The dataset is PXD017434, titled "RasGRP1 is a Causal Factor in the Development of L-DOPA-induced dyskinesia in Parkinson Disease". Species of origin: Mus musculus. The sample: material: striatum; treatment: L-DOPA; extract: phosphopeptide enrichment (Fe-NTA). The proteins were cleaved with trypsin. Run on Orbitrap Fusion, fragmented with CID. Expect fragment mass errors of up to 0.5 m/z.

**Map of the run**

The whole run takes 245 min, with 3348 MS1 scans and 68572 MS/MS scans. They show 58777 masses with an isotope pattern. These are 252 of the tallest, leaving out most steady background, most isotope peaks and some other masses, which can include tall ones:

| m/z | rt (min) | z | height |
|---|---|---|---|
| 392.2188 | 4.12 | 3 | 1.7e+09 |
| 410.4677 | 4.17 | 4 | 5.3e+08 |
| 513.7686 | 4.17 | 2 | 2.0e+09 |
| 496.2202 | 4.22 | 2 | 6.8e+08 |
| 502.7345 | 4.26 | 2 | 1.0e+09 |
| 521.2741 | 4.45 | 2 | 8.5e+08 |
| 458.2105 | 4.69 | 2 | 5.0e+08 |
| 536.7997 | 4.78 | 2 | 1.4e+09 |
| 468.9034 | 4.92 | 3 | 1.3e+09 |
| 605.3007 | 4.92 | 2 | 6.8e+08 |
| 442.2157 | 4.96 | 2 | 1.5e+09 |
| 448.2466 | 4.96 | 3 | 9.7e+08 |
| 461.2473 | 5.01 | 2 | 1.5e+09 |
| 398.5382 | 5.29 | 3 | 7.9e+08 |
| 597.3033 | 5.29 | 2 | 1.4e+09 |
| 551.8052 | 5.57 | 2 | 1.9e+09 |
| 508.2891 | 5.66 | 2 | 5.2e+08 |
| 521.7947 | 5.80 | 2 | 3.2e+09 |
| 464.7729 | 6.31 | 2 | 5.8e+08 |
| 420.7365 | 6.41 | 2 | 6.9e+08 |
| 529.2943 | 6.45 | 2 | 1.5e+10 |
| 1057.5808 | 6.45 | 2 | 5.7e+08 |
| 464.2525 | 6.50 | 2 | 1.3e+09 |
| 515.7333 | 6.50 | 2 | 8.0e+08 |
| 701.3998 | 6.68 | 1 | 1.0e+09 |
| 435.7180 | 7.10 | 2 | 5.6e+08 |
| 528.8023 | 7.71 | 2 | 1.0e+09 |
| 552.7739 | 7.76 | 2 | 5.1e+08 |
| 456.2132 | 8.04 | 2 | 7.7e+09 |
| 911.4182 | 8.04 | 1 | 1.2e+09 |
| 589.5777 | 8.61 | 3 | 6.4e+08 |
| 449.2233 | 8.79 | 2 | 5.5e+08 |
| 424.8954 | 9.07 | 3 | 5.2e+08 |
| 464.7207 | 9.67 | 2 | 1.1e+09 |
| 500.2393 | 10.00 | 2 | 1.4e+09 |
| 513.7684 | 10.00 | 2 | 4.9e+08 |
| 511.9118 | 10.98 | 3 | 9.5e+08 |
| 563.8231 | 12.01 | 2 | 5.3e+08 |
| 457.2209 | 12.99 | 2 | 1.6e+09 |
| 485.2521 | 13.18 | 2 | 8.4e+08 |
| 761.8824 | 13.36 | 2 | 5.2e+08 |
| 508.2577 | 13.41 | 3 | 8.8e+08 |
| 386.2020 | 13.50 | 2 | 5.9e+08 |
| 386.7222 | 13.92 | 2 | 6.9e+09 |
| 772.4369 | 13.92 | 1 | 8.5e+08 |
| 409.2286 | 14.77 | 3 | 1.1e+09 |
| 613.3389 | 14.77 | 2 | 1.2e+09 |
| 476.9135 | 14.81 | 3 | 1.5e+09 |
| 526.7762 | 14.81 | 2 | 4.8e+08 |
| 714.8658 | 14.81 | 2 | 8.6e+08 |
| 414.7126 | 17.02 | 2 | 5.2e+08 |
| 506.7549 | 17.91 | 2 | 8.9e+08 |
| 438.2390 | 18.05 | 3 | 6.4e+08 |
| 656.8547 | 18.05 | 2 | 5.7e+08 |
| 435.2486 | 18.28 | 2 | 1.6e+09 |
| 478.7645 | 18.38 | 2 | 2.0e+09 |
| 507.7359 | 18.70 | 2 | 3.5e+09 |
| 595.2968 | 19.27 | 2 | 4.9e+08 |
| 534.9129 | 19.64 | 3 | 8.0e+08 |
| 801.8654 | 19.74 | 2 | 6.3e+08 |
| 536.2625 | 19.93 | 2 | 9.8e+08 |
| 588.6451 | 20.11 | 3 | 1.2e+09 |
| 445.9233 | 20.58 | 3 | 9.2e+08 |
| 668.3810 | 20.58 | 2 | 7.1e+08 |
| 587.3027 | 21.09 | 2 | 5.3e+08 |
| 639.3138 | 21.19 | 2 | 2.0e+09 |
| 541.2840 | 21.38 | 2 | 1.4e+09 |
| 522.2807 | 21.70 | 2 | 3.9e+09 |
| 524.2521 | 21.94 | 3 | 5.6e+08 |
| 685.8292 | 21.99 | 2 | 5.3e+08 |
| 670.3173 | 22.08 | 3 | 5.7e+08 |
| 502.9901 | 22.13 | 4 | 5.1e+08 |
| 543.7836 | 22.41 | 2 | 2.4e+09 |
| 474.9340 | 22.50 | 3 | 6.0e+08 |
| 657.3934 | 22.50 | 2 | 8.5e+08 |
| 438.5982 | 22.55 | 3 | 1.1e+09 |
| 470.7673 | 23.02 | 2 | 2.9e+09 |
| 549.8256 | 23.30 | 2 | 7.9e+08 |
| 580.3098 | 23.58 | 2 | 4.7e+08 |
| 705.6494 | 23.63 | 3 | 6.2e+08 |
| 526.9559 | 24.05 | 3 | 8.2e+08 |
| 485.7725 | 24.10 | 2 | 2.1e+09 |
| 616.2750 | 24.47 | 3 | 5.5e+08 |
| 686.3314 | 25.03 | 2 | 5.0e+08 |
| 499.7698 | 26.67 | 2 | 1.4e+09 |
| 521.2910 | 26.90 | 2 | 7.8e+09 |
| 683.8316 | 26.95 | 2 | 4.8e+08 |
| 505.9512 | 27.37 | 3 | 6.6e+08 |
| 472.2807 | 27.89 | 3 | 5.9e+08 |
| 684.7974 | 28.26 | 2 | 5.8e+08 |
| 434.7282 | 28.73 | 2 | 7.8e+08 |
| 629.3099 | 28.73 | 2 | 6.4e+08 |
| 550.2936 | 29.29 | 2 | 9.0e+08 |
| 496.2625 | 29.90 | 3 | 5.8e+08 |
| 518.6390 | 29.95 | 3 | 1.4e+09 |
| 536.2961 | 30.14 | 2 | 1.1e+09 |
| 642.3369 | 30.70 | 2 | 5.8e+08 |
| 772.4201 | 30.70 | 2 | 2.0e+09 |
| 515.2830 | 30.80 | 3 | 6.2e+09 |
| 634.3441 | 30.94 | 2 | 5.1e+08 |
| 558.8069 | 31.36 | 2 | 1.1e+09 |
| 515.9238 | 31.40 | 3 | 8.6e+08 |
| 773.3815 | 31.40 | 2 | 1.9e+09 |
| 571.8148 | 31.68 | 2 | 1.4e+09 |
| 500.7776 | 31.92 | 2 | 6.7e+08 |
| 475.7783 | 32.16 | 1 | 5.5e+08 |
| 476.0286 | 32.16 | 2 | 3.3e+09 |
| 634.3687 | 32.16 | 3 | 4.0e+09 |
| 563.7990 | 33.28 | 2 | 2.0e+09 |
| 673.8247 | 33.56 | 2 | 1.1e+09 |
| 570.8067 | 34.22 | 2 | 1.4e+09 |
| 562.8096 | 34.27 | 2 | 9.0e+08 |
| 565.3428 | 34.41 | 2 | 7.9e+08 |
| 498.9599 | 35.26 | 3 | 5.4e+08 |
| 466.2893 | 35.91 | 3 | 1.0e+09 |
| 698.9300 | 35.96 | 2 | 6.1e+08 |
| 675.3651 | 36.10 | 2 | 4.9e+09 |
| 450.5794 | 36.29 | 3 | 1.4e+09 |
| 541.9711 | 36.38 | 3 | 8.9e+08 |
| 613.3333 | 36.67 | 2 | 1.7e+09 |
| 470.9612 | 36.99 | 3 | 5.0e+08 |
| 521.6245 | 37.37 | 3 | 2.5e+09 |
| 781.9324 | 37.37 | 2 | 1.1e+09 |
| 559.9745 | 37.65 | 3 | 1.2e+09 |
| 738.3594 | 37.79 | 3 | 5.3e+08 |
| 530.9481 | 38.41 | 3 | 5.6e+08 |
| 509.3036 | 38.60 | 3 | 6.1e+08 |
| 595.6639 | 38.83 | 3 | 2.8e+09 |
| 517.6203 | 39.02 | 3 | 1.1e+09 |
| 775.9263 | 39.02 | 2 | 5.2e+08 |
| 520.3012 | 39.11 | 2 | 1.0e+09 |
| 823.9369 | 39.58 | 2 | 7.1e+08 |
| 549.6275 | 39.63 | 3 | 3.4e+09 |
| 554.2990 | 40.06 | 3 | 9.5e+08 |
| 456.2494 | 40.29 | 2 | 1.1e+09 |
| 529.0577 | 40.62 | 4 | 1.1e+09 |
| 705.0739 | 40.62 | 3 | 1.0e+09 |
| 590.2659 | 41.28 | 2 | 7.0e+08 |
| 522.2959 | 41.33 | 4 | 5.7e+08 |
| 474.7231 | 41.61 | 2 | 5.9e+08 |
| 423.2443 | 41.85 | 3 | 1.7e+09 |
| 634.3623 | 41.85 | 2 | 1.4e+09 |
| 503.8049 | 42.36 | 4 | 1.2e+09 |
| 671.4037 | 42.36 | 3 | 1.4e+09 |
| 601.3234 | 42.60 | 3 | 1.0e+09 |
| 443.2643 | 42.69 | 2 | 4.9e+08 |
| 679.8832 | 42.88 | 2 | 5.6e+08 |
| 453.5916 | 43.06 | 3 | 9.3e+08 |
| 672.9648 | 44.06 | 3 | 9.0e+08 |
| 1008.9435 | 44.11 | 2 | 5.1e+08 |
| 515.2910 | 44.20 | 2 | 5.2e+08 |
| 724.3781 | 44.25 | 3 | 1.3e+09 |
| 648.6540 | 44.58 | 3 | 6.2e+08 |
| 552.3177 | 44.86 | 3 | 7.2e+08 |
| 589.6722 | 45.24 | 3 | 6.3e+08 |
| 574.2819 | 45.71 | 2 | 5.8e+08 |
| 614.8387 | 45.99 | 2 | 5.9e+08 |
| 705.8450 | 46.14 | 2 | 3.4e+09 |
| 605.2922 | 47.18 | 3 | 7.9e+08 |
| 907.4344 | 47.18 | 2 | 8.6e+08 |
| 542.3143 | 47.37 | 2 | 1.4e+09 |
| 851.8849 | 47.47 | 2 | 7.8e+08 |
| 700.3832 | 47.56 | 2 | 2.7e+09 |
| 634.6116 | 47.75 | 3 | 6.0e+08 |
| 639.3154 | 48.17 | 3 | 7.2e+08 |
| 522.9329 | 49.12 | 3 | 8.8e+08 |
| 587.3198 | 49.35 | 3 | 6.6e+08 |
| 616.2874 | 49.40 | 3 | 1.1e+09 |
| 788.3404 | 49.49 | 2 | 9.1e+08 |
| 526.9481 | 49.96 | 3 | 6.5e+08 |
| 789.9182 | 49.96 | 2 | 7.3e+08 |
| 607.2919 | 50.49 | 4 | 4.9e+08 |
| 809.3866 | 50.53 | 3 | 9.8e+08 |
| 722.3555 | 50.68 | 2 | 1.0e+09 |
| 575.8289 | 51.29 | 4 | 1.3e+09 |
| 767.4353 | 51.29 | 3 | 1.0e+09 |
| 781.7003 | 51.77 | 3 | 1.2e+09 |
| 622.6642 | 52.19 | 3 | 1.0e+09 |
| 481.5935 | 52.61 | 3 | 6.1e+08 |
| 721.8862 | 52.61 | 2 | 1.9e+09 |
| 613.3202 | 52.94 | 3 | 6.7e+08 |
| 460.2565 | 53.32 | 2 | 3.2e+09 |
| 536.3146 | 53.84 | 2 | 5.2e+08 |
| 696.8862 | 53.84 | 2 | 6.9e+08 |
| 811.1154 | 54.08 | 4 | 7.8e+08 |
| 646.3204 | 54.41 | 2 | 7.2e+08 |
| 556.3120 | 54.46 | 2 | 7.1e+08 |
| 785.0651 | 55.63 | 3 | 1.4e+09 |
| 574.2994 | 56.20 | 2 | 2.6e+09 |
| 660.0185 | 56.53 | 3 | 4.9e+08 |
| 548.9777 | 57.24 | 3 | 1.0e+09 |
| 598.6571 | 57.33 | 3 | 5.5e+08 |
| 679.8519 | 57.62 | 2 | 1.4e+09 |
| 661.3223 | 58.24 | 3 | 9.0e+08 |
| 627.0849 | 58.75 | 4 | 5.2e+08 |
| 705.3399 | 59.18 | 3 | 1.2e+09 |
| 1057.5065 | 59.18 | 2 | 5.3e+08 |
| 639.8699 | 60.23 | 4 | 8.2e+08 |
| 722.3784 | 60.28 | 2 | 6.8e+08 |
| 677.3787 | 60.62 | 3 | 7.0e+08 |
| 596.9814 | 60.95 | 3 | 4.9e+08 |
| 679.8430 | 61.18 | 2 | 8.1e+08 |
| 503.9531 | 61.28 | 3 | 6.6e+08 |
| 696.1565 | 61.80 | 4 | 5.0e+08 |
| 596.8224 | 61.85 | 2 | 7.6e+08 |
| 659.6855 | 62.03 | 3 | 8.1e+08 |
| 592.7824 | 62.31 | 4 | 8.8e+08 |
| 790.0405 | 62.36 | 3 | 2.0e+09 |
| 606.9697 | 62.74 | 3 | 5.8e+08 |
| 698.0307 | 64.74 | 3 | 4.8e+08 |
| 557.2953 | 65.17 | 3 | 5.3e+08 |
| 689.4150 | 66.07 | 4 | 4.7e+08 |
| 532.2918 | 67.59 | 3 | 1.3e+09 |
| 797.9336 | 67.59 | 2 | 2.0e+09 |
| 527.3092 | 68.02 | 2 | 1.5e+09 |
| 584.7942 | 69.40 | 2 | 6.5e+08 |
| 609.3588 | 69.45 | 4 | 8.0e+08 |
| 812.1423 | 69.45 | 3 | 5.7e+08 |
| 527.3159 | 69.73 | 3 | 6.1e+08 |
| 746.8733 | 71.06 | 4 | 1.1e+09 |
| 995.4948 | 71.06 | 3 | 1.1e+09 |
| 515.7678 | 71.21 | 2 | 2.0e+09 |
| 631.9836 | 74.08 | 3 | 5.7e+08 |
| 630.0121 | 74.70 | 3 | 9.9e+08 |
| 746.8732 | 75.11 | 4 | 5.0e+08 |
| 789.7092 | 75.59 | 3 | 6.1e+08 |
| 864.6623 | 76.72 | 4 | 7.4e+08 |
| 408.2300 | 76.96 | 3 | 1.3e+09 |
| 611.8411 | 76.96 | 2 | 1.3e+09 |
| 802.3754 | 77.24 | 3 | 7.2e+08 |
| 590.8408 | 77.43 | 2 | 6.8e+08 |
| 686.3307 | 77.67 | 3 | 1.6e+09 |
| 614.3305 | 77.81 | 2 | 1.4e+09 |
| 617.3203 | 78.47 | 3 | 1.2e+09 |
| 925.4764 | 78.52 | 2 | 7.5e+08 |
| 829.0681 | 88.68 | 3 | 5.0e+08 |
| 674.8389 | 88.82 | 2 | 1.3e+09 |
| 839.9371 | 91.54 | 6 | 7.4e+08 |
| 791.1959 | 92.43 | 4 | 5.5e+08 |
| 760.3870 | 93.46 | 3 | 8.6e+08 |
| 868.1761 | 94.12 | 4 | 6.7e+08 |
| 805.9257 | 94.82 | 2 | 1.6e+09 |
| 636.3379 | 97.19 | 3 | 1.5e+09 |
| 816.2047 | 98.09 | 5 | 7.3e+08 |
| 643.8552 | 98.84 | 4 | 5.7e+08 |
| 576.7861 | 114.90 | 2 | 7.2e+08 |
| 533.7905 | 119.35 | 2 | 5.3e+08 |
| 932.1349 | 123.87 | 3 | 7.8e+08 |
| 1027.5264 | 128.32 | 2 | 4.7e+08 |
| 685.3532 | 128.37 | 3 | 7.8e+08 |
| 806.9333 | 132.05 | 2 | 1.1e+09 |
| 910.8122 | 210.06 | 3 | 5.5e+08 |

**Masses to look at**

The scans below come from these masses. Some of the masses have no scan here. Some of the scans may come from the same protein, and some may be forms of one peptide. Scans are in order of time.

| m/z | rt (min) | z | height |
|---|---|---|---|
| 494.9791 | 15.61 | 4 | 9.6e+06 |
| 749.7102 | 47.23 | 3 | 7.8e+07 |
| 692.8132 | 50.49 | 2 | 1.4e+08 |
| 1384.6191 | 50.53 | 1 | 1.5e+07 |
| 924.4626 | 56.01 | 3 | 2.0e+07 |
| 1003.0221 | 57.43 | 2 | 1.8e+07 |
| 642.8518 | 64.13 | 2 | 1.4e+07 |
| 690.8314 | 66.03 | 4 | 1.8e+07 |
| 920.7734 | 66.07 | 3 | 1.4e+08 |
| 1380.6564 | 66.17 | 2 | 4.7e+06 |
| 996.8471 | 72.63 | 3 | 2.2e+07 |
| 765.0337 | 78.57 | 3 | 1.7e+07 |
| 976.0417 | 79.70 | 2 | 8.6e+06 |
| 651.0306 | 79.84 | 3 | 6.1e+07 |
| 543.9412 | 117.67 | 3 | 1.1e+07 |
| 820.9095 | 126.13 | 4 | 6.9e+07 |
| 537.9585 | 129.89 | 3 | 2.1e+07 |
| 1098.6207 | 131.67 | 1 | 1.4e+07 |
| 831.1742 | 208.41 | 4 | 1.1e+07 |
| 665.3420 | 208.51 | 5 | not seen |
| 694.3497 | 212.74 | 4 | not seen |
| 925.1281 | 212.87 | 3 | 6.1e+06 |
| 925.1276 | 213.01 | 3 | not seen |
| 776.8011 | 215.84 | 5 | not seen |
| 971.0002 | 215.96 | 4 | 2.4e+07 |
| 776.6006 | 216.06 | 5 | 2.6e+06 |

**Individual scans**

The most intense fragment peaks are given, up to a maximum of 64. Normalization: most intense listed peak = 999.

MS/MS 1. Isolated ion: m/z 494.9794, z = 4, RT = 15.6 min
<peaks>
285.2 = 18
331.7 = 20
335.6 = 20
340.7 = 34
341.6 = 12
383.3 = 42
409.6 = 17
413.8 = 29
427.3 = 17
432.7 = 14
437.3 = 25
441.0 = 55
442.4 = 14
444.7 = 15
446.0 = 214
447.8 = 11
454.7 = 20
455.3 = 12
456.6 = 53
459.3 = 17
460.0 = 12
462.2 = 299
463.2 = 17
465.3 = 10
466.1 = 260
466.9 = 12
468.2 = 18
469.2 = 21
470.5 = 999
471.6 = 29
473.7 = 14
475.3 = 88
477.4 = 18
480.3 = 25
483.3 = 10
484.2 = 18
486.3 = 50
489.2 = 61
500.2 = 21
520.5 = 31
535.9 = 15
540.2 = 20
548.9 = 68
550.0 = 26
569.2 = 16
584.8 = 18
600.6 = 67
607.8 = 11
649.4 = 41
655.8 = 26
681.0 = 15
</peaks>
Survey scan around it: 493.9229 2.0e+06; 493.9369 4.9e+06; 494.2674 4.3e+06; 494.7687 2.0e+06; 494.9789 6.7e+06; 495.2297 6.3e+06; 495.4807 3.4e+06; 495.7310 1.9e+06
Match: (tmt)-GRGS(ph)TISEAEC(cam)HHAR
Reliability: good
Other contenders: -
Source protein: PHD finger protein 24 (Phf24, Q80TL4)
Fragment ions: y3 = 383.3; y7^2+ = 441.0; p-98^4+ = 470.5; y9^2+ = 548.9; b10-98^2+ = 600.6

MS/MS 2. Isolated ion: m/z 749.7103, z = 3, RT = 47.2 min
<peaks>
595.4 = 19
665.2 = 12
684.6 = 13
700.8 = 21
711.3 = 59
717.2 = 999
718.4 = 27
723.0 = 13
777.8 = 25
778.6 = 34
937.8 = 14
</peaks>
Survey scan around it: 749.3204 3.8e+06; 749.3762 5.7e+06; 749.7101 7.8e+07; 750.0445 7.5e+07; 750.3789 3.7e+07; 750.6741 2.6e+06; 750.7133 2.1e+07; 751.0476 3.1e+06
Match: (tmt)-SK(tmt)EEQELHDIHS(ph)TR
Reliability: tentative
Other contenders: (tmt)-SK(tmt)EEQELHDIHST(ph)R - speculative; (tmt)-S(ph)K(tmt)EEQELHDIHSTR - speculative
Source protein: Neuronal membrane glycoprotein M6-a (Gpm6a, P35802)
Fragment ions (best match): y5-98 = 595.4; b8-18^2+ = 711.3; p-98^3+ = 717.2; b9^2+ = 777.8

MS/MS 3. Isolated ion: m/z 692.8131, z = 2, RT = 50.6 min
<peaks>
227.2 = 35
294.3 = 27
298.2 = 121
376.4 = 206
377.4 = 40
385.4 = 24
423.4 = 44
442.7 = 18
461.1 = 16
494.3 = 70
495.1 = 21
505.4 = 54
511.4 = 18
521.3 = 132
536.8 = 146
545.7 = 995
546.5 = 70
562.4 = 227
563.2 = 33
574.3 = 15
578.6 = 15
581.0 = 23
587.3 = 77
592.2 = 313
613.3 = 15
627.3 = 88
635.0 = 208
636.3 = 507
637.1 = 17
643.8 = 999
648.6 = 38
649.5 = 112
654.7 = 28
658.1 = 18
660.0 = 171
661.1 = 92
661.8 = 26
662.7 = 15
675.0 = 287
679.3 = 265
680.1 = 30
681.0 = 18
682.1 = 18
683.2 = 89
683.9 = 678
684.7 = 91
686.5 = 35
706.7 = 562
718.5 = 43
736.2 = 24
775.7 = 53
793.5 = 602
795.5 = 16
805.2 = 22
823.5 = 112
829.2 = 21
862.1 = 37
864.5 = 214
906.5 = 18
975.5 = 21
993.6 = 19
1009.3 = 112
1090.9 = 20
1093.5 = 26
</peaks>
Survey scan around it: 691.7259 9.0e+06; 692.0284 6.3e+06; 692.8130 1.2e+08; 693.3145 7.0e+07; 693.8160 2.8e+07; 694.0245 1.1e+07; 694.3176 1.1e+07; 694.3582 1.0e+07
Match: (ac)-AT(ph)PEASGSGEK(tmt)
Reliability: firm
Other contenders: -
Source protein: Cytochrome b5 type B (Cyb5b, Q9CQX2)
Fragment ions: b3-98 = 294.3; y1 = 376.4; y1 M+1 = 377.4; b4-98 = 423.4; b5-98 = 494.3; b5-98 M+1 = 495.1; y2 = 505.4; b4 = 521.3; y9-18^2+ = 536.8; y9^2+ = 545.7; y3 = 562.4; y3 M+1 = 563.2; y10-98^2+ = 587.3; b5 = 592.2; y10-18^2+ = 627.3; y10^2+ = 636.3; p-98^2+ = 643.8; y4 = 649.5; b6 = 679.3; b6 M+1 = 680.1; p-18^2+ = 683.9; y5 = 706.7; b7 = 736.2; y6 = 793.5; b8 = 823.5; y7 = 864.5; y8-18 = 975.5; b10 = 1009.3

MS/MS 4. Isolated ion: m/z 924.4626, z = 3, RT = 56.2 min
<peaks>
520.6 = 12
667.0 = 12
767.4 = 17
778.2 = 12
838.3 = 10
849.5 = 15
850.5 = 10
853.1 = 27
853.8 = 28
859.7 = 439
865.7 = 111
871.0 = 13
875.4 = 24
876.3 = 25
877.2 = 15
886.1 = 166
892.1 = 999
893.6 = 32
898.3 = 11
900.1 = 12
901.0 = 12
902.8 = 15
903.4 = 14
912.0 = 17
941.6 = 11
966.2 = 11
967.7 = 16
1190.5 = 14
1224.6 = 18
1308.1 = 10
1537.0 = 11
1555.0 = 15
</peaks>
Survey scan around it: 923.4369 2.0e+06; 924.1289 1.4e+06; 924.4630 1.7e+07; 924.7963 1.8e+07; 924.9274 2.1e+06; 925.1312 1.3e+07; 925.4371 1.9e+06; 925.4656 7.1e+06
Match: (tmt)-SK(tmt)EEQELHDIHS(ph)TRS(ph)K(tmt)
Reliability: speculative
Other contenders: (tmt)-SK(tmt)EEQELHDIHST(ph)RS(ph)K(tmt) - speculative; (tmt)-SK(tmt)EEQELHDIHS(ph)T(ph)RSK(tmt) - speculative; (tmt)-S(ph)K(tmt)EEQELHDIHSTRS(ph)K(tmt) - speculative
Source protein: Neuronal membrane glycoprotein M6-a (Gpm6a, P35802), if the peptide is right
Fragment ions (best match): p-98^3+ = 892.1

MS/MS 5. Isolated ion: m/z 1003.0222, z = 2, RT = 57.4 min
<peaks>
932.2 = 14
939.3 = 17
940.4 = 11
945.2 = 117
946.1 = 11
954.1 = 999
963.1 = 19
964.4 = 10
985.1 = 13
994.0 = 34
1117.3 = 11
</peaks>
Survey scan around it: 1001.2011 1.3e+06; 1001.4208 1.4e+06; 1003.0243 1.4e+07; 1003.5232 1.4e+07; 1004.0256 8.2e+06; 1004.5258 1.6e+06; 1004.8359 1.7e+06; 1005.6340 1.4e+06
Match: (tmt)-TLTSGSRES(ph)NISSK(tmt)
Reliability: speculative
Other contenders: (tmt)-TLTSGSRESNIS(ph)SK(tmt) - speculative; (tmt)-TLTSGS(ph)RESNISSK(tmt) - speculative; (tmt)-TLTSGSRESNISS(ph)K(tmt) - speculative
Source protein: BTB/POZ domain-containing protein KCTD16 (Kctd16, Q5DTY9), if the peptide is right
Fragment ions (best match): p-98^2+ = 954.1; p-18^2+ = 994.0

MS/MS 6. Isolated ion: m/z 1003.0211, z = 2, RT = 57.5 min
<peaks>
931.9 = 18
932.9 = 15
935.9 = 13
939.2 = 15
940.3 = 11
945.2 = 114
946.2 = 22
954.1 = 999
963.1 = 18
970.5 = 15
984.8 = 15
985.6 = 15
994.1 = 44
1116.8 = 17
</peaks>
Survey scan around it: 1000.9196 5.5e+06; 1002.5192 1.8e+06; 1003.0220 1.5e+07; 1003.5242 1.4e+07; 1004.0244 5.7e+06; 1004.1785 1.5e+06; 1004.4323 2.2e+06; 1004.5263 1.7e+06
Match: (tmt)-TLTSGSRES(ph)NISSK(tmt)
Reliability: speculative
Other contenders: (tmt)-TLTSGSRESNIS(ph)SK(tmt) - speculative; (tmt)-TLTSGSRESNISS(ph)K(tmt) - speculative; (tmt)-TLTSGS(ph)RESNISSK(tmt) - speculative
Source protein: BTB/POZ domain-containing protein KCTD16 (Kctd16, Q5DTY9), if the peptide is right
Fragment ions (best match): p-98^2+ = 954.1; p-18^2+ = 994.1

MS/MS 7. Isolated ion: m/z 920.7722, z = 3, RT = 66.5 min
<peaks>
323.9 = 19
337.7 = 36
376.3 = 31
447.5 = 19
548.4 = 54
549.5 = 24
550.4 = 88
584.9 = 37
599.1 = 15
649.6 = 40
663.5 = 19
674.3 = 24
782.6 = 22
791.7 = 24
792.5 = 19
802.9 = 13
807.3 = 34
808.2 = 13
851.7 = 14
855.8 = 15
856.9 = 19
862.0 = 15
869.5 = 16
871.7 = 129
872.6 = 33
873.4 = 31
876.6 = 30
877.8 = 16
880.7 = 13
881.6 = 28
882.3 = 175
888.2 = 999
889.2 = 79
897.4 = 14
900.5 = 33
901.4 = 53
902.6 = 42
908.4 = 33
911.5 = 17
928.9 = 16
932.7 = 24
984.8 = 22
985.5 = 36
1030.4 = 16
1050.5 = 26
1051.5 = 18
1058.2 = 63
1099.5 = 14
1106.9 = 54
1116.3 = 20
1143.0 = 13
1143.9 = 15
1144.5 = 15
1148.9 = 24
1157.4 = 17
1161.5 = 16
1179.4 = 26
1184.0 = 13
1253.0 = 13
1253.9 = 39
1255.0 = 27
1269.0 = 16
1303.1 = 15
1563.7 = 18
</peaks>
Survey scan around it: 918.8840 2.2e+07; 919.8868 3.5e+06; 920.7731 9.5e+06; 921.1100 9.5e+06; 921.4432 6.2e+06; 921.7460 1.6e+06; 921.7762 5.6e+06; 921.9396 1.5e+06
Match: (tmt)-SK(tmt)PAAADS(ph)EGEEEEEDTAK(tmt)
Reliability: firm
Other contenders: -
Source protein: ATP-binding cassette sub-family F member 1 (Abcf1, Q6P542)
Fragment ions: b2^2+ = 337.7; y1 = 376.3; y3 = 548.4; y3 M+1 = 549.5; b7^2+ = 550.4; b8-98^2+ = 584.9; b9-98^2+ = 649.6; b11^2+ = 791.7; b12-98^2+ = 807.3; b13-98^2+ = 871.7; p-98^3+ = 888.2; b6 = 984.8; y7 = 1050.5; y7 M+1 = 1051.5; b16-98^2+ = 1058.2; b16^2+ = 1106.9; y8 = 1179.4

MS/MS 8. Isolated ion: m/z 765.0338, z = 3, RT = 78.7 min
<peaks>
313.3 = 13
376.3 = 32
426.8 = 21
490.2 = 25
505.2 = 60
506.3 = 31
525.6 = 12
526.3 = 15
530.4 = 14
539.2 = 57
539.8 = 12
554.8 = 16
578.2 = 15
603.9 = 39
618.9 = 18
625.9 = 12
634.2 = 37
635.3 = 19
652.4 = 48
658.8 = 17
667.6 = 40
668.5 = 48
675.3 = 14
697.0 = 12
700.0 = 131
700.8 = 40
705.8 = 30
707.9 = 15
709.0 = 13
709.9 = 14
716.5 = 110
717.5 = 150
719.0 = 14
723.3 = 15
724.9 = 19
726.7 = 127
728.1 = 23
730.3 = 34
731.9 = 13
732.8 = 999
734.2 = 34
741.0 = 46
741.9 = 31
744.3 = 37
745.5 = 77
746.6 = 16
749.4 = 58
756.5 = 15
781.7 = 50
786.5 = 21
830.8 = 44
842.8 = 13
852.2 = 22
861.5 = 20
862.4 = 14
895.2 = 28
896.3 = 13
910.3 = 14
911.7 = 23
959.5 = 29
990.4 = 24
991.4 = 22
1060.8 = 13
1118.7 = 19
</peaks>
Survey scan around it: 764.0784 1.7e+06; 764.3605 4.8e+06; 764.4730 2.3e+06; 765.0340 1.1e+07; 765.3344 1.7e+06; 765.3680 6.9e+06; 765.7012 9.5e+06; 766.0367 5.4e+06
Match: (tmt)-RGT(ph)VEGS(ph)VQEVQEEK(tmt)
Reliability: firm
Other contenders: -
Source protein: PHD finger protein 24 (Phf24, Q80TL4)
Fragment ions: y1 = 376.3; b5^2+ = 426.8; y2 = 505.2; y3 = 634.2; y3 M+1 = 635.3; b9^2+ = 652.4; b10-98^2+ = 667.6; b10^2+ = 716.5; b11-98^2+ = 717.5; p-98^3+ = 732.8; y4-18 = 744.3; b5 = 852.2; b14^2+ = 959.5; y6 = 990.4

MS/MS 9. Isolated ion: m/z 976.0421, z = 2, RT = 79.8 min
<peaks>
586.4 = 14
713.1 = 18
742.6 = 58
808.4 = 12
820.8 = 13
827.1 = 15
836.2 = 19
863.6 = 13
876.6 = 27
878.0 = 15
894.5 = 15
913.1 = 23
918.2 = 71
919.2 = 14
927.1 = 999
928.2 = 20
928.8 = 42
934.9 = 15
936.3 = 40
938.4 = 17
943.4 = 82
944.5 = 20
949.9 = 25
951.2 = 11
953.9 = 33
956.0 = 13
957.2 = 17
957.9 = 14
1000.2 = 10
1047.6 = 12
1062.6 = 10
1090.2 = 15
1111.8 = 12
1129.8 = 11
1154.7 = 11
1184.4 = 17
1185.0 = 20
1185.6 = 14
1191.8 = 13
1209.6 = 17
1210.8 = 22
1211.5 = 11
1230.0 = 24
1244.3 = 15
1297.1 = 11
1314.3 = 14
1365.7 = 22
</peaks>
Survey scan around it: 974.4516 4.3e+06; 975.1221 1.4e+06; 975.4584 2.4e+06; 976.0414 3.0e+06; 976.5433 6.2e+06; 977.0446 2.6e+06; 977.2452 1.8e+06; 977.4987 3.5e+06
Match: (tmt)-QS(ph)NIQTLDRPIK(tmt)
Reliability: tentative
Other contenders: (tmt)-QSNIQT(ph)LDRPIK(tmt) - speculative
Source protein: BTB/POZ domain-containing protein KCTD16 (Kctd16, Q5DTY9), if the peptide is right
Fragment ions (best match): y4 = 742.6; p-98^2+ = 927.1; b9 = 1365.7

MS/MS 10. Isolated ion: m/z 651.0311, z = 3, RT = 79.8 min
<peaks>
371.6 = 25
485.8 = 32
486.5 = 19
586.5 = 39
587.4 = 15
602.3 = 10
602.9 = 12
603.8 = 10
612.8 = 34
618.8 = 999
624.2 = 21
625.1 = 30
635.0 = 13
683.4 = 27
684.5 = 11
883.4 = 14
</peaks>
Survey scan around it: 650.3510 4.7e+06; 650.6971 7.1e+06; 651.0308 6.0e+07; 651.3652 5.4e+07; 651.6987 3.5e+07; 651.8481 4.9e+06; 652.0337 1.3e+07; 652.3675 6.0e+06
Match: (tmt)-QS(ph)NIQTLDRPIK(tmt)
Reliability: tentative
Other contenders: (tmt)-QSNIQT(ph)LDRPIK(tmt) - speculative
Source protein: BTB/POZ domain-containing protein KCTD16 (Kctd16, Q5DTY9)
Fragment ions (best match): y4^2+ = 371.6; y6^2+ = 485.8; y3 = 586.5; y3 M+1 = 587.4; p-98^3+ = 618.8; b6-98 = 883.4

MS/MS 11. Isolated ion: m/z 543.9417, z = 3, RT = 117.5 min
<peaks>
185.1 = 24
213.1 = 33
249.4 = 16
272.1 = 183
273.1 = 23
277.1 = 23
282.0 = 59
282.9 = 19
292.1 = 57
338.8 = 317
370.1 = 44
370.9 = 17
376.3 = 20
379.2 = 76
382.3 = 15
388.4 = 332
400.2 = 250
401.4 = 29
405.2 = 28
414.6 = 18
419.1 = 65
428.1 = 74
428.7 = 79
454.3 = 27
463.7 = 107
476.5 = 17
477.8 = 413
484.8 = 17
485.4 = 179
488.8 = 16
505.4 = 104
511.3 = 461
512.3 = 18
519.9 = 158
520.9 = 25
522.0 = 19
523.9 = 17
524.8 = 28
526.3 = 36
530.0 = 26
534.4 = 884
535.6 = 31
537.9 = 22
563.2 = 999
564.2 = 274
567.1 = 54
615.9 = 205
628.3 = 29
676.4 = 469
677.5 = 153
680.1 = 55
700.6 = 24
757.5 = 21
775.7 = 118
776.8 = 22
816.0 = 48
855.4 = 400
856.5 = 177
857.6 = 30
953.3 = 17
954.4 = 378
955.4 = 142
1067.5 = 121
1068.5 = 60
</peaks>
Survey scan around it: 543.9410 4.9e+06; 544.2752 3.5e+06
Match: (tmt)-IDS(ph)TEVIYQPR
Reliability: tentative
Other contenders: (tmt)-IDST(ph)EVIYQPR - tentative
Source protein: Serine/threonine-protein kinase STK11 (Stk11, Q9WTK7)
Fragment ions (best match): y2 = 272.1; y5^2+ = 338.8; y6^2+ = 388.4; y3 = 400.2; b5-18^2+ = 419.1; b5^2+ = 428.1; b6^2+ = 477.8; b7-98^2+ = 485.4; p-98^3+ = 511.3; b7^2+ = 534.4; y4 = 563.2; y4 M+1 = 564.2; b8^2+ = 615.9; b4-98 = 628.3; y5 = 676.4; y5 M+1 = 677.5; b5 = 855.4; b6 = 954.4; b6 M+1 = 955.4; b7 = 1067.5; b7 M+1 = 1068.5

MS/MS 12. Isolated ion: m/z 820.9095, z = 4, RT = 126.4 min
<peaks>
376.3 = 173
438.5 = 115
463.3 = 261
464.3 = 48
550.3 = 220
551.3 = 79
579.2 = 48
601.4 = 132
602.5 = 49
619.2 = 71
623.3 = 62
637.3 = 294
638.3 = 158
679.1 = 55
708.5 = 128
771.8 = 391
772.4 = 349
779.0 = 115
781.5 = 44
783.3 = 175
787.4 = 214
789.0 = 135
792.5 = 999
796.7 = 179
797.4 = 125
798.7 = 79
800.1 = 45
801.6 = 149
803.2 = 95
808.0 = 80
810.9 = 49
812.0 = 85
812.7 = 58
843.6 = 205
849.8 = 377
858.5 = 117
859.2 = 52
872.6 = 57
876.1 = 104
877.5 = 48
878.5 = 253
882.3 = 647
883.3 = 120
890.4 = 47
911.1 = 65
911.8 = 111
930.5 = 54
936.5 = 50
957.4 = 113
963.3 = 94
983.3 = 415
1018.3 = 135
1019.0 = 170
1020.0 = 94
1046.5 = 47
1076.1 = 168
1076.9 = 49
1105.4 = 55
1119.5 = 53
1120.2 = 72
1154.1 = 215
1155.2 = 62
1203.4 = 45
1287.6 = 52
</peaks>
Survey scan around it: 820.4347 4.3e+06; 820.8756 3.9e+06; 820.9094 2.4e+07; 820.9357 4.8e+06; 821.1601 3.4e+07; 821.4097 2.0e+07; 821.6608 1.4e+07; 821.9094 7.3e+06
Match: (tmt)-LTEAPSC(cam)SVSISHVGPIADSS(ph)PAASSSK(tmt)
Reliability: fair
Other contenders: (tmt)-LTEAPSC(cam)SVSISHVGPIADS(ph)SPAASSSK(tmt) - speculative
Source protein: PHD finger protein 24 (Phf24, Q80TL4)
Fragment ions (best match): y1 = 376.3; y2 = 463.3; y2 M+1 = 464.3; y3 = 550.3; y3 M+1 = 551.3; y10^2+ = 623.3; y4 = 637.3; y4 M+1 = 638.3; y5 = 708.5; y14^2+ = 792.5; p-98^4+ = 796.7; b13^2+ = 800.1; b14^2+ = 849.8; y7-18 = 858.5; b17^2+ = 983.3; b18^2+ = 1019.0; b19^2+ = 1076.1; b20^2+ = 1119.5; b21-98^2+ = 1154.1

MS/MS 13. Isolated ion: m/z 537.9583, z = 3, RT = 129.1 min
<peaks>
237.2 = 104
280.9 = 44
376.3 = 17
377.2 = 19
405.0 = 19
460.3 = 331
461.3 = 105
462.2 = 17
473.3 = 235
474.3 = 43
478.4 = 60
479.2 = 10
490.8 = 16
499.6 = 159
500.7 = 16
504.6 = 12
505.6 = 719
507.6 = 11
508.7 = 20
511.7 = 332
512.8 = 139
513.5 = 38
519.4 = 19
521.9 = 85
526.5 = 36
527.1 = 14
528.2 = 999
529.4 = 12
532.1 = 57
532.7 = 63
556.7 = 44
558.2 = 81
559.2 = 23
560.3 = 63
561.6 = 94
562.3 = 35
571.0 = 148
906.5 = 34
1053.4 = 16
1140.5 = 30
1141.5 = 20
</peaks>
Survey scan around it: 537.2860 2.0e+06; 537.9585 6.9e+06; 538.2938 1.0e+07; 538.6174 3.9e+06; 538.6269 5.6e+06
Match: (tmt)-FT(ph)PPAFIRPTR
Reliability: firm
Other contenders: -
Source protein: PHD finger protein 24 (Phf24, Q80TL4)
Fragment ions: b2-98 = 460.3; b2-98 M+1 = 461.3; p-98^3+ = 505.6; y9^2+ = 528.2; p-18^3+ = 532.1; b2 = 558.2; b2 M+1 = 559.2

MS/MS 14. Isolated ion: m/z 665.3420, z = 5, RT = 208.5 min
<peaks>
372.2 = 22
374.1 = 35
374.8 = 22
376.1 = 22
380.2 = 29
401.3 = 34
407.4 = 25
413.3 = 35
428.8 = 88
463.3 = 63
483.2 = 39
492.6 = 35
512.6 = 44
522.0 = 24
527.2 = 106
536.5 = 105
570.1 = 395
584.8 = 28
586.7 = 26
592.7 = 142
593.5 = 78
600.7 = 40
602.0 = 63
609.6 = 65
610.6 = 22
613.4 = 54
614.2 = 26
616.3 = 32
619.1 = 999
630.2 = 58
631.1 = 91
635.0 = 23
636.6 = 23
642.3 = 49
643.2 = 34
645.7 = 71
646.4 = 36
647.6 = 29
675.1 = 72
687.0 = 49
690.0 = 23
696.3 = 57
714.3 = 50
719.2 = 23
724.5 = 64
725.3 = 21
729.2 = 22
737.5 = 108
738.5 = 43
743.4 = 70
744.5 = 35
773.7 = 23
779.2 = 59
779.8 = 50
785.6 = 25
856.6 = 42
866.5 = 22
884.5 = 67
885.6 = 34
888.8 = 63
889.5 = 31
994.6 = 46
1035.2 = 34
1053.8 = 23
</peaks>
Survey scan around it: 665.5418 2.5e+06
Match: (tmt)-EAEALLQSMGLTTDSPIVPPPMS(ph)PSSK(tmt) isolated at M+1
Reliability: good
Other contenders: -
Source protein: Cytoplasmic dynein 1 intermediate chain 2 (Dync1i2, O88487)
Fragment ions: b6^2+ = 428.8; y2 = 463.3; b8^2+ = 536.5; y9-98^2+ or y8^2+ = 570.1; y9^2+ or y10-98^2+ = 619.1; b12^2+ = 737.5; b5 = 743.4; b5 M+1 = 744.5; b6 = 856.6

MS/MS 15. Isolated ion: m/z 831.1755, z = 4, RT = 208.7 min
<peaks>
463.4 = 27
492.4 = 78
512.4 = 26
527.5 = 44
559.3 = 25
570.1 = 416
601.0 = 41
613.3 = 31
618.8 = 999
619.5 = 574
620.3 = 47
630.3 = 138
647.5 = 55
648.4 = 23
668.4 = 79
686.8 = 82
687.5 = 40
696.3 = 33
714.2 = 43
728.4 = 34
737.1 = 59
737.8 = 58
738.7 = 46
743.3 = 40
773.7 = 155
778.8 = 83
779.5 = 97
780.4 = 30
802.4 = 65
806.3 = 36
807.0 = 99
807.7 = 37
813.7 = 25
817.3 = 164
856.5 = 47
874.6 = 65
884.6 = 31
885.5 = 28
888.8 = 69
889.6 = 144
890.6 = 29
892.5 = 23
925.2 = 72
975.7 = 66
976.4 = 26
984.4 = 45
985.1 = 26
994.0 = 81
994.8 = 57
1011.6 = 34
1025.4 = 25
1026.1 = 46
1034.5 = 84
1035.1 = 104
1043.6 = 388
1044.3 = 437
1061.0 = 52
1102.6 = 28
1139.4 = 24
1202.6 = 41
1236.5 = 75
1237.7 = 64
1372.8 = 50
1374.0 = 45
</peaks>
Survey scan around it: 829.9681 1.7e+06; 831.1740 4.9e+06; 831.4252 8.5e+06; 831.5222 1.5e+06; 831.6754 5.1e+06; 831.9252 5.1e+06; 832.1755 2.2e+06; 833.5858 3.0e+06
Match: (tmt)-EAEALLQSMGLTTDSPIVPPPMS(ph)PSSK(tmt)
Reliability: firm
Other contenders: -
Source protein: Cytoplasmic dynein 1 intermediate chain 2 (Dync1i2, O88487)
Fragment ions: y2 = 463.4; b3 = 559.3; y9-98^2+ or y8^2+ = 570.1; y9^2+ = 618.8; b4 = 630.3; y4 = 647.5; y4 M+1 = 648.4; b11^2+ = 686.8; b5 = 743.3; y12^2+ = 773.7; b13-18^2+ = 778.8; p-98^4+ = 807.0; y13^2+ = 817.3; b6 = 856.5; y14^2+ = 874.6; y15^2+ = 925.2; y16^2+ = 975.7; b17^2+ = 994.0; y18-98^2+ = 1011.6; b18-18^2+ = 1034.5; b18^2+ = 1043.6; y8 = 1139.4; b9 = 1202.6; y9 = 1236.5; b11 = 1372.8

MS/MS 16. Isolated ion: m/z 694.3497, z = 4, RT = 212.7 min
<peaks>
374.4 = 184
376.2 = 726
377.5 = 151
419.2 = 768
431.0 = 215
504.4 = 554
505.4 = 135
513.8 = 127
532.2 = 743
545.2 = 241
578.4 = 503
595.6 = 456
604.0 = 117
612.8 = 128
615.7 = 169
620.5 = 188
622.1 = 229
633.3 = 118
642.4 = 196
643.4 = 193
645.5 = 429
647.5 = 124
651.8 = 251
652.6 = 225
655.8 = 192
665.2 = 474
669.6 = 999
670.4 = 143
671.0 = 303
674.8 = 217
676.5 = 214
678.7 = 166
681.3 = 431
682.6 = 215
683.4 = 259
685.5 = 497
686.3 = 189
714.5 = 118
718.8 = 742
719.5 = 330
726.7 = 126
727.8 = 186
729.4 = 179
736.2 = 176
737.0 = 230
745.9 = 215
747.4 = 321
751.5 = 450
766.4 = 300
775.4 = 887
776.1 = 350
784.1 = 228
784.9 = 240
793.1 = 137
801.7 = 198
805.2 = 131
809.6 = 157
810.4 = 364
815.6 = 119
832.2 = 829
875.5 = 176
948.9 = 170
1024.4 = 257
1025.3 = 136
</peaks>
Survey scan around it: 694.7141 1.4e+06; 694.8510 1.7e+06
Match: (tmt)-AAQS(ph)LDEMSQTITDLLNEQK(tmt) isolated at M+1
Reliability: fair
Other contenders: (tmt)-AAQSLDEMS(ph)QTITDLLNEQK(tmt) isolated at M+1 - speculative
Source protein: RB1-inducible coiled-coil protein 1 (Rb1cc1, Q9ESK9)
Fragment ions (best match): y4^2+ = 374.4; y1 = 376.2; y2 = 504.4; y2 M+1 = 505.4; y3 = 633.3; p-98^4+ = 669.6; y4-18 = 729.4; b11^2+ = 736.2; y4 = 747.4; y11^2+ = 766.4; b12^2+ = 793.1; y12^2+ = 810.4; y13^2+ = 875.5; b7 = 1024.4; b7 M+1 = 1025.3

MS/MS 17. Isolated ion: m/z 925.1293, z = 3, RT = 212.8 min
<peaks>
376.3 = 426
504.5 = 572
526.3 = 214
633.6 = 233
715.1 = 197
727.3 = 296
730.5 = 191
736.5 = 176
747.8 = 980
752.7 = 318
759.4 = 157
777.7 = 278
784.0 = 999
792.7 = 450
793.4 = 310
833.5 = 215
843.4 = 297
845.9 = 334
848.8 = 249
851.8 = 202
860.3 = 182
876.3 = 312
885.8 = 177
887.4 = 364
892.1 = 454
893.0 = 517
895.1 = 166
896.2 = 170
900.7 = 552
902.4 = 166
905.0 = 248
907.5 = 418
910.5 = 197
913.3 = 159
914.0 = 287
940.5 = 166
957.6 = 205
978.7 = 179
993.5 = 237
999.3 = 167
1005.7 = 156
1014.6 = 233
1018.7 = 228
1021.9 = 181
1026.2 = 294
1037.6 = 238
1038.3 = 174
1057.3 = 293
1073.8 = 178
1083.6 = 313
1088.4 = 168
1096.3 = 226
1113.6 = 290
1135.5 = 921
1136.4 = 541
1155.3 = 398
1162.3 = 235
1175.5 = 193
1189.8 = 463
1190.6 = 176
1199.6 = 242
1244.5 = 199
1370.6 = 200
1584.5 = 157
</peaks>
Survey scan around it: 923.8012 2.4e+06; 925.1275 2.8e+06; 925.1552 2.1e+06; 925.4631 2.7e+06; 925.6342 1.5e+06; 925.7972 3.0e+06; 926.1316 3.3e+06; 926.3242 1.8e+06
Match: (tmt)-AAQS(ph)LDEMSQTITDLLNEQK(tmt)
Reliability: good
Other contenders: (tmt)-AAQSLDEMS(ph)QTITDLLNEQK(tmt) - speculative
Source protein: RB1-inducible coiled-coil protein 1 (Rb1cc1, Q9ESK9)
Fragment ions (best match): y1 = 376.3; y2 = 504.5; y3 = 633.6; y4-17 = 730.5; b11^2+ = 736.5; y4 = 747.8; b12-18^2+ = 784.0; b12^2+ = 792.7; b13^2+ = 843.4; p-98^3+ = 893.0; b14^2+ = 900.7; y14^2+ = 940.5; b15^2+ = 957.6; b18^2+ = 1135.5; b8 = 1155.3; y8 = 1189.8; y8 M+1 = 1190.6; b19^2+ = 1199.6; b10 = 1370.6

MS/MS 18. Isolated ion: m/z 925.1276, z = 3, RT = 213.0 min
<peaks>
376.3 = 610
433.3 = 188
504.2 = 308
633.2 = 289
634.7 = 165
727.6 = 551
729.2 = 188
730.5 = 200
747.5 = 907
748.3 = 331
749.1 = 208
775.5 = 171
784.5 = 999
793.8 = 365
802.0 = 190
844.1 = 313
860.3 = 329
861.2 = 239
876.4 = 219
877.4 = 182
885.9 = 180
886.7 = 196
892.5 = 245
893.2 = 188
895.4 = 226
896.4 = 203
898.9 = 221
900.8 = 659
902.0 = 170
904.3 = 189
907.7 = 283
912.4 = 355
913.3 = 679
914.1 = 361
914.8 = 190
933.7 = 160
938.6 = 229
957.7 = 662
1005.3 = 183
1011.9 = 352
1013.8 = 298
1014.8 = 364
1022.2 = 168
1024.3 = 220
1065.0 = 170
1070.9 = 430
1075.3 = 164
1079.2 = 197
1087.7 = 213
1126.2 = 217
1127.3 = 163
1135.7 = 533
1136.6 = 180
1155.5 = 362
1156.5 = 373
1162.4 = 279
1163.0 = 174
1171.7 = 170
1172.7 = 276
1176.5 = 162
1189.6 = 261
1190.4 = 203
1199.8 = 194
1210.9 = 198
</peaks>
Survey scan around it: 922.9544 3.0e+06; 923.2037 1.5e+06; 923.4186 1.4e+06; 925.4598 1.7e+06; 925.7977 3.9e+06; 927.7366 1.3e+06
Same precursor as scan 17 and at about the same time. The peaks in common include that scan's b15^2+, b18^2+, b19^2+, y1, y2, y3, y4 and y8.
Match: (tmt)-AAQS(ph)LDEMSQTITDLLNEQK(tmt)
Reliability: good
Other contenders: -
Source protein: RB1-inducible coiled-coil protein 1 (Rb1cc1, Q9ESK9)
Fragment ions: y1 = 376.3; y2 = 504.2; y3 = 633.2; y4 = 747.5; y5 = 860.3; b6 = 895.4; b14^2+ = 900.8; b15^2+ = 957.7; b16^2+ = 1013.8; b17-98^2+ = 1022.2; b7 = 1024.3; b17^2+ = 1070.9; b18^2+ = 1135.7; b8 = 1155.5; y8-17 = 1172.7; y8 = 1189.6; y8 M+1 = 1190.4; b19^2+ = 1199.8

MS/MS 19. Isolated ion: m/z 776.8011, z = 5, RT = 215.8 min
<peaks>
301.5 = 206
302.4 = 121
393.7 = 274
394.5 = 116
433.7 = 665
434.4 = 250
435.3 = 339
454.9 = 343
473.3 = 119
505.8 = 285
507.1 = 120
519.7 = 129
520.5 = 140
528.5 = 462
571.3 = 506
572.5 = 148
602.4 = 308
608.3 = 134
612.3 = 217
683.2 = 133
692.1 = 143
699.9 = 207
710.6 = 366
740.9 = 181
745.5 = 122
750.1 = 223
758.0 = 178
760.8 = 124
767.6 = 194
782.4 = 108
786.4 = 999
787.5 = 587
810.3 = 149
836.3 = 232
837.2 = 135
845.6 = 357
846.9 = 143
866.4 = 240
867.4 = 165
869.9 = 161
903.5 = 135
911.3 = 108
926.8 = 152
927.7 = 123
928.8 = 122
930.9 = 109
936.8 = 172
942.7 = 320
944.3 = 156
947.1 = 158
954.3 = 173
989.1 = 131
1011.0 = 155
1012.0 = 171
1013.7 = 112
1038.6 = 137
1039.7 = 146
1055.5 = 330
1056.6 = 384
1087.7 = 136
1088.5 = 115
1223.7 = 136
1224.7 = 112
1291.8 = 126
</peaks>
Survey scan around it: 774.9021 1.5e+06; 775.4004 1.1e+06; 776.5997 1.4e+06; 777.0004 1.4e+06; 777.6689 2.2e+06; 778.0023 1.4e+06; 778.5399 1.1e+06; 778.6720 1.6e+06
Match: (tmt)-ILDPNSGEPAPVLSSPTPTDLSTFLSFPS(ph)PEK(tmt) isolated at M+1
Reliability: tentative
Other contenders: (tmt)-ILDPNSGEPAPVLSS(ph)PTPTDLSTFLSFPSPEK(tmt) isolated at M+1 - speculative; (tmt)-ILDPNSGEPAPVLSSPT(ph)PTDLSTFLSFPSPEK(tmt) isolated at M+1 - speculative
Source protein: Ran GTPase-activating protein 1 (Rangap1, P46061), if the peptide is right
Fragment ions (best match): y5^2+ = 433.7; b6^2+ = 435.3; b8^2+ = 528.5; b3 = 571.3; b3 M+1 = 572.5; y3 = 602.4; b12^2+ = 710.6; b5 or y12-98^2+ = 782.4; y5 = 866.4; y5 M+1 = 867.4; y16^2+ or b8-17 = 1038.6; b8 = 1055.5; b10 = 1223.7; b10 M+1 = 1224.7

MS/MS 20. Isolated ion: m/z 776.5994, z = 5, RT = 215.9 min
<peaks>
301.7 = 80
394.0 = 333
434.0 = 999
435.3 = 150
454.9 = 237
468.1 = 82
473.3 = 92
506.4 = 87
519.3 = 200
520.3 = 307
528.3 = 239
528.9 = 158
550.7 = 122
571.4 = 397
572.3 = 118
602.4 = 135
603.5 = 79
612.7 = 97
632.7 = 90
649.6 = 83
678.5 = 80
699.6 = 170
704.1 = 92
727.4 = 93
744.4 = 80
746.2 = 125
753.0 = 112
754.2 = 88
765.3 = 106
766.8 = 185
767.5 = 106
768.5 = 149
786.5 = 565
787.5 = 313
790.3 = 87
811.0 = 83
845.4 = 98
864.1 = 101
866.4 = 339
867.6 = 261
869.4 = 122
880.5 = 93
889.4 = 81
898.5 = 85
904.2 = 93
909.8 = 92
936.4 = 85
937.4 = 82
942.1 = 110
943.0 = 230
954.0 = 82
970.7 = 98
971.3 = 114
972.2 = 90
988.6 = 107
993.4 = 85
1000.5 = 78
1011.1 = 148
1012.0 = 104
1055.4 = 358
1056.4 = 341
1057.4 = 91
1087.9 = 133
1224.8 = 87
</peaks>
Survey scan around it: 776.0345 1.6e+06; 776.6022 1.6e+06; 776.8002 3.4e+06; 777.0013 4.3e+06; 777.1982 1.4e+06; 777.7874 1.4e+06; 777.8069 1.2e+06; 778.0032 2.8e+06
Match: (tmt)-ILDPNSGEPAPVLSSPTPTDLSTFLSFPS(ph)PEK(tmt)
Reliability: speculative
Other contenders: (tmt)-ILDPNSGEPAPVLSS(ph)PTPTDLSTFLSFPSPEK(tmt) - speculative; (tmt)-ILDPNSGEPAPVLSSPTPTDLSTFLS(ph)FPSPEK(tmt) - speculative; (tmt)-ILDPNSGEPAPVLSSPT(ph)PTDLSTFLSFPSPEK(tmt) - speculative
Source protein: Ran GTPase-activating protein 1 (Rangap1, P46061), if the peptide is right
Fragment ions (best match): y3^2+ = 301.7; y5^2+ = 434.0; b3 = 571.4; b3 M+1 = 572.3; y3 = 602.4; y5 = 866.4; b6 = 869.4; a7 = 898.5; b8 = 1055.4

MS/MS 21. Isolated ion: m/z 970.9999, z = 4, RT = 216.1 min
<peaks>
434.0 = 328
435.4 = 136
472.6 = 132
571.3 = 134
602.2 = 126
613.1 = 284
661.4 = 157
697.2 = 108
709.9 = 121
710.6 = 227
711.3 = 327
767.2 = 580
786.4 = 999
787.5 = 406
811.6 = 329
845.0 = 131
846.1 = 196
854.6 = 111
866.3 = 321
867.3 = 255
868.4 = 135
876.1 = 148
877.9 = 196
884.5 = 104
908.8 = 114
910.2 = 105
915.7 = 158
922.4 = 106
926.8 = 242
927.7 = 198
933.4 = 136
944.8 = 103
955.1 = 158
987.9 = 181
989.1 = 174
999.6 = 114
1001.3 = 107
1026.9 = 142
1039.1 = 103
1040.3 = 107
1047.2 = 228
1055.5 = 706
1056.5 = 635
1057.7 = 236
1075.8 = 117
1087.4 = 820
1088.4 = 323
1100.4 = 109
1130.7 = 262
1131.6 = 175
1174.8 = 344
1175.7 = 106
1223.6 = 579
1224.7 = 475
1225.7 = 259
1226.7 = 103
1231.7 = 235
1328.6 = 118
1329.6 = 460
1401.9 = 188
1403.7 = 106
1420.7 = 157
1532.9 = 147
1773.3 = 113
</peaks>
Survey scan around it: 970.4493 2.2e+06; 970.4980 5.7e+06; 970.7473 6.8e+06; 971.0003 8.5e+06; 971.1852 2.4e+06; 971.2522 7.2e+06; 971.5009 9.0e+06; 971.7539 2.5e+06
Match: (tmt)-ILDPNSGEPAPVLSS(ph)PTPTDLSTFLSFPSPEK(tmt) isolated at M+2
Reliability: speculative
Other contenders: (tmt)-ILDPNSGEPAPVLSSPTPTDLSTFLS(ph)FPSPEK(tmt) isolated at M+2 - speculative; (tmt)-ILDPNSGEPAPVLSSPTPTDLSTFLSFPS(ph)PEK(tmt) isolated at M+2 - speculative; (tmt)-ILDPNSGEPAPVLSSPT(ph)PTDLSTFLSFPSPEK(tmt) isolated at M+2 - speculative
Source protein: Ran GTPase-activating protein 1 (Rangap1, P46061), if the peptide is right
Fragment ions (best match): b3 = 571.3; y3 = 602.2; b12^2+ = 710.6; b13^2+ = 767.2; y5 = 786.4; y5 M+1 = 787.5; y6 = 933.4; y17^2+ = 1047.2; b8 = 1055.5; b20-98^2+ = 1100.4; y18^2+ = 1130.7; b10 = 1223.6; b10 M+1 = 1224.7; y22^2+ = 1328.6; b12-18 = 1401.9; b13 = 1532.9

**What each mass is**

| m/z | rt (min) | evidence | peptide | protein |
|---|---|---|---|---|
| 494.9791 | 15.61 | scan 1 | (tmt)-GRGS(ph)TISEAEC(cam)HHAR | Phf24 |
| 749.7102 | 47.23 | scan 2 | (tmt)-SK(tmt)EEQELHDIHS(ph)TR (site uncertain) | Gpm6a |
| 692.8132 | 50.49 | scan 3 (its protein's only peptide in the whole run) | (ac)-AT(ph)PEASGSGEK(tmt) | Cyb5b (rests on one peptide) |
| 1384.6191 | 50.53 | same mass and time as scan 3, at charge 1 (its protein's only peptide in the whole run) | (ac)-AT(ph)PEASGSGEK(tmt) | Cyb5b (rests on one peptide) |
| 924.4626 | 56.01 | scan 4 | (tmt)-SK(tmt)EEQELHDIHS(ph)TRS(ph)K(tmt) (only a guess) | Gpm6a, if the peptide is right |
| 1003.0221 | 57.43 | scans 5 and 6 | (tmt)-TLTSGSRES(ph)NISSK(tmt) (only a guess) | Kctd16, if the peptide is right |
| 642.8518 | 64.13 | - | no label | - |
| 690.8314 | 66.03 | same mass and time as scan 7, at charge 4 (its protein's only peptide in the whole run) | (tmt)-SK(tmt)PAAADS(ph)EGEEEEEDTAK(tmt) | Abcf1 (rests on one peptide) |
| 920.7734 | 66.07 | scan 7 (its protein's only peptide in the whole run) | (tmt)-SK(tmt)PAAADS(ph)EGEEEEEDTAK(tmt) | Abcf1 (rests on one peptide) |
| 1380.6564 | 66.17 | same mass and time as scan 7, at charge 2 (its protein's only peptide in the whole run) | (tmt)-SK(tmt)PAAADS(ph)EGEEEEEDTAK(tmt) | Abcf1 (rests on one peptide) |
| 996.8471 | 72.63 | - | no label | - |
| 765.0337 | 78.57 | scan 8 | (tmt)-RGT(ph)VEGS(ph)VQEVQEEK(tmt) | Phf24 |
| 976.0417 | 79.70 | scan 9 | (tmt)-QS(ph)NIQTLDRPIK(tmt) (only a guess) | Kctd16, if the peptide is right |
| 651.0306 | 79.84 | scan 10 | (tmt)-QS(ph)NIQTLDRPIK(tmt) (site uncertain) | Kctd16 |
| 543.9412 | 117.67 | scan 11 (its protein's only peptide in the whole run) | (tmt)-IDS(ph)TEVIYQPR (site uncertain) | Stk11 (rests on one peptide) |
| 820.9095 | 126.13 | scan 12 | (tmt)-LTEAPSC(cam)SVSISHVGPIADSS(ph)PAASSSK(tmt) (site uncertain) | Phf24 |
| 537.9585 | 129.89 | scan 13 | (tmt)-FT(ph)PPAFIRPTR | Phf24 |
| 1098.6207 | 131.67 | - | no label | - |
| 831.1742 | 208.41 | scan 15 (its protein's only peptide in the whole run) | (tmt)-EAEALLQSMGLTTDSPIVPPPMS(ph)PSSK(tmt) | Dync1i2 (rests on one peptide) |
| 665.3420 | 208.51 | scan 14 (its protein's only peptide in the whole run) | (tmt)-EAEALLQSMGLTTDSPIVPPPMS(ph)PSSK(tmt) isolated at M+1 | Dync1i2 (rests on one peptide) |
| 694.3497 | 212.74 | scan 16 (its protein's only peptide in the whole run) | (tmt)-AAQS(ph)LDEMSQTITDLLNEQK(tmt) isolated at M+1 (site uncertain) | Rb1cc1 (rests on one peptide) |
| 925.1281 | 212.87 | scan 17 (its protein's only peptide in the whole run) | (tmt)-AAQS(ph)LDEMSQTITDLLNEQK(tmt) (site uncertain) | Rb1cc1 (rests on one peptide) |
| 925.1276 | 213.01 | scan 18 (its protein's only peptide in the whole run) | (tmt)-AAQS(ph)LDEMSQTITDLLNEQK(tmt) | Rb1cc1 (rests on one peptide) |
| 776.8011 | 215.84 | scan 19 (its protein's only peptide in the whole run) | (tmt)-ILDPNSGEPAPVLSSPTPTDLSTFLSFPS(ph)PEK(tmt) isolated at M+1 (uncertain) | Rangap1, if the peptide is right (rests on one peptide) |
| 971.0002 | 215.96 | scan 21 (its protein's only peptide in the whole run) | (tmt)-ILDPNSGEPAPVLSS(ph)PTPTDLSTFLSFPSPEK(tmt) isolated at M+2 (only a guess) | Rangap1, if the peptide is right (rests on one peptide) |
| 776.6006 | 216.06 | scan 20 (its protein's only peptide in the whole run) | (tmt)-ILDPNSGEPAPVLSSPTPTDLSTFLSFPS(ph)PEK(tmt) (only a guess) | Rangap1, if the peptide is right (rests on one peptide) |

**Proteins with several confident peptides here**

- Scans 1, 8, 12 and 13: 4 peptides of PHD finger protein 24 (Phf24, Q80TL4). These scans cover residues 45-59, 99-109, 306-320 and 328-355 of its 400 residues.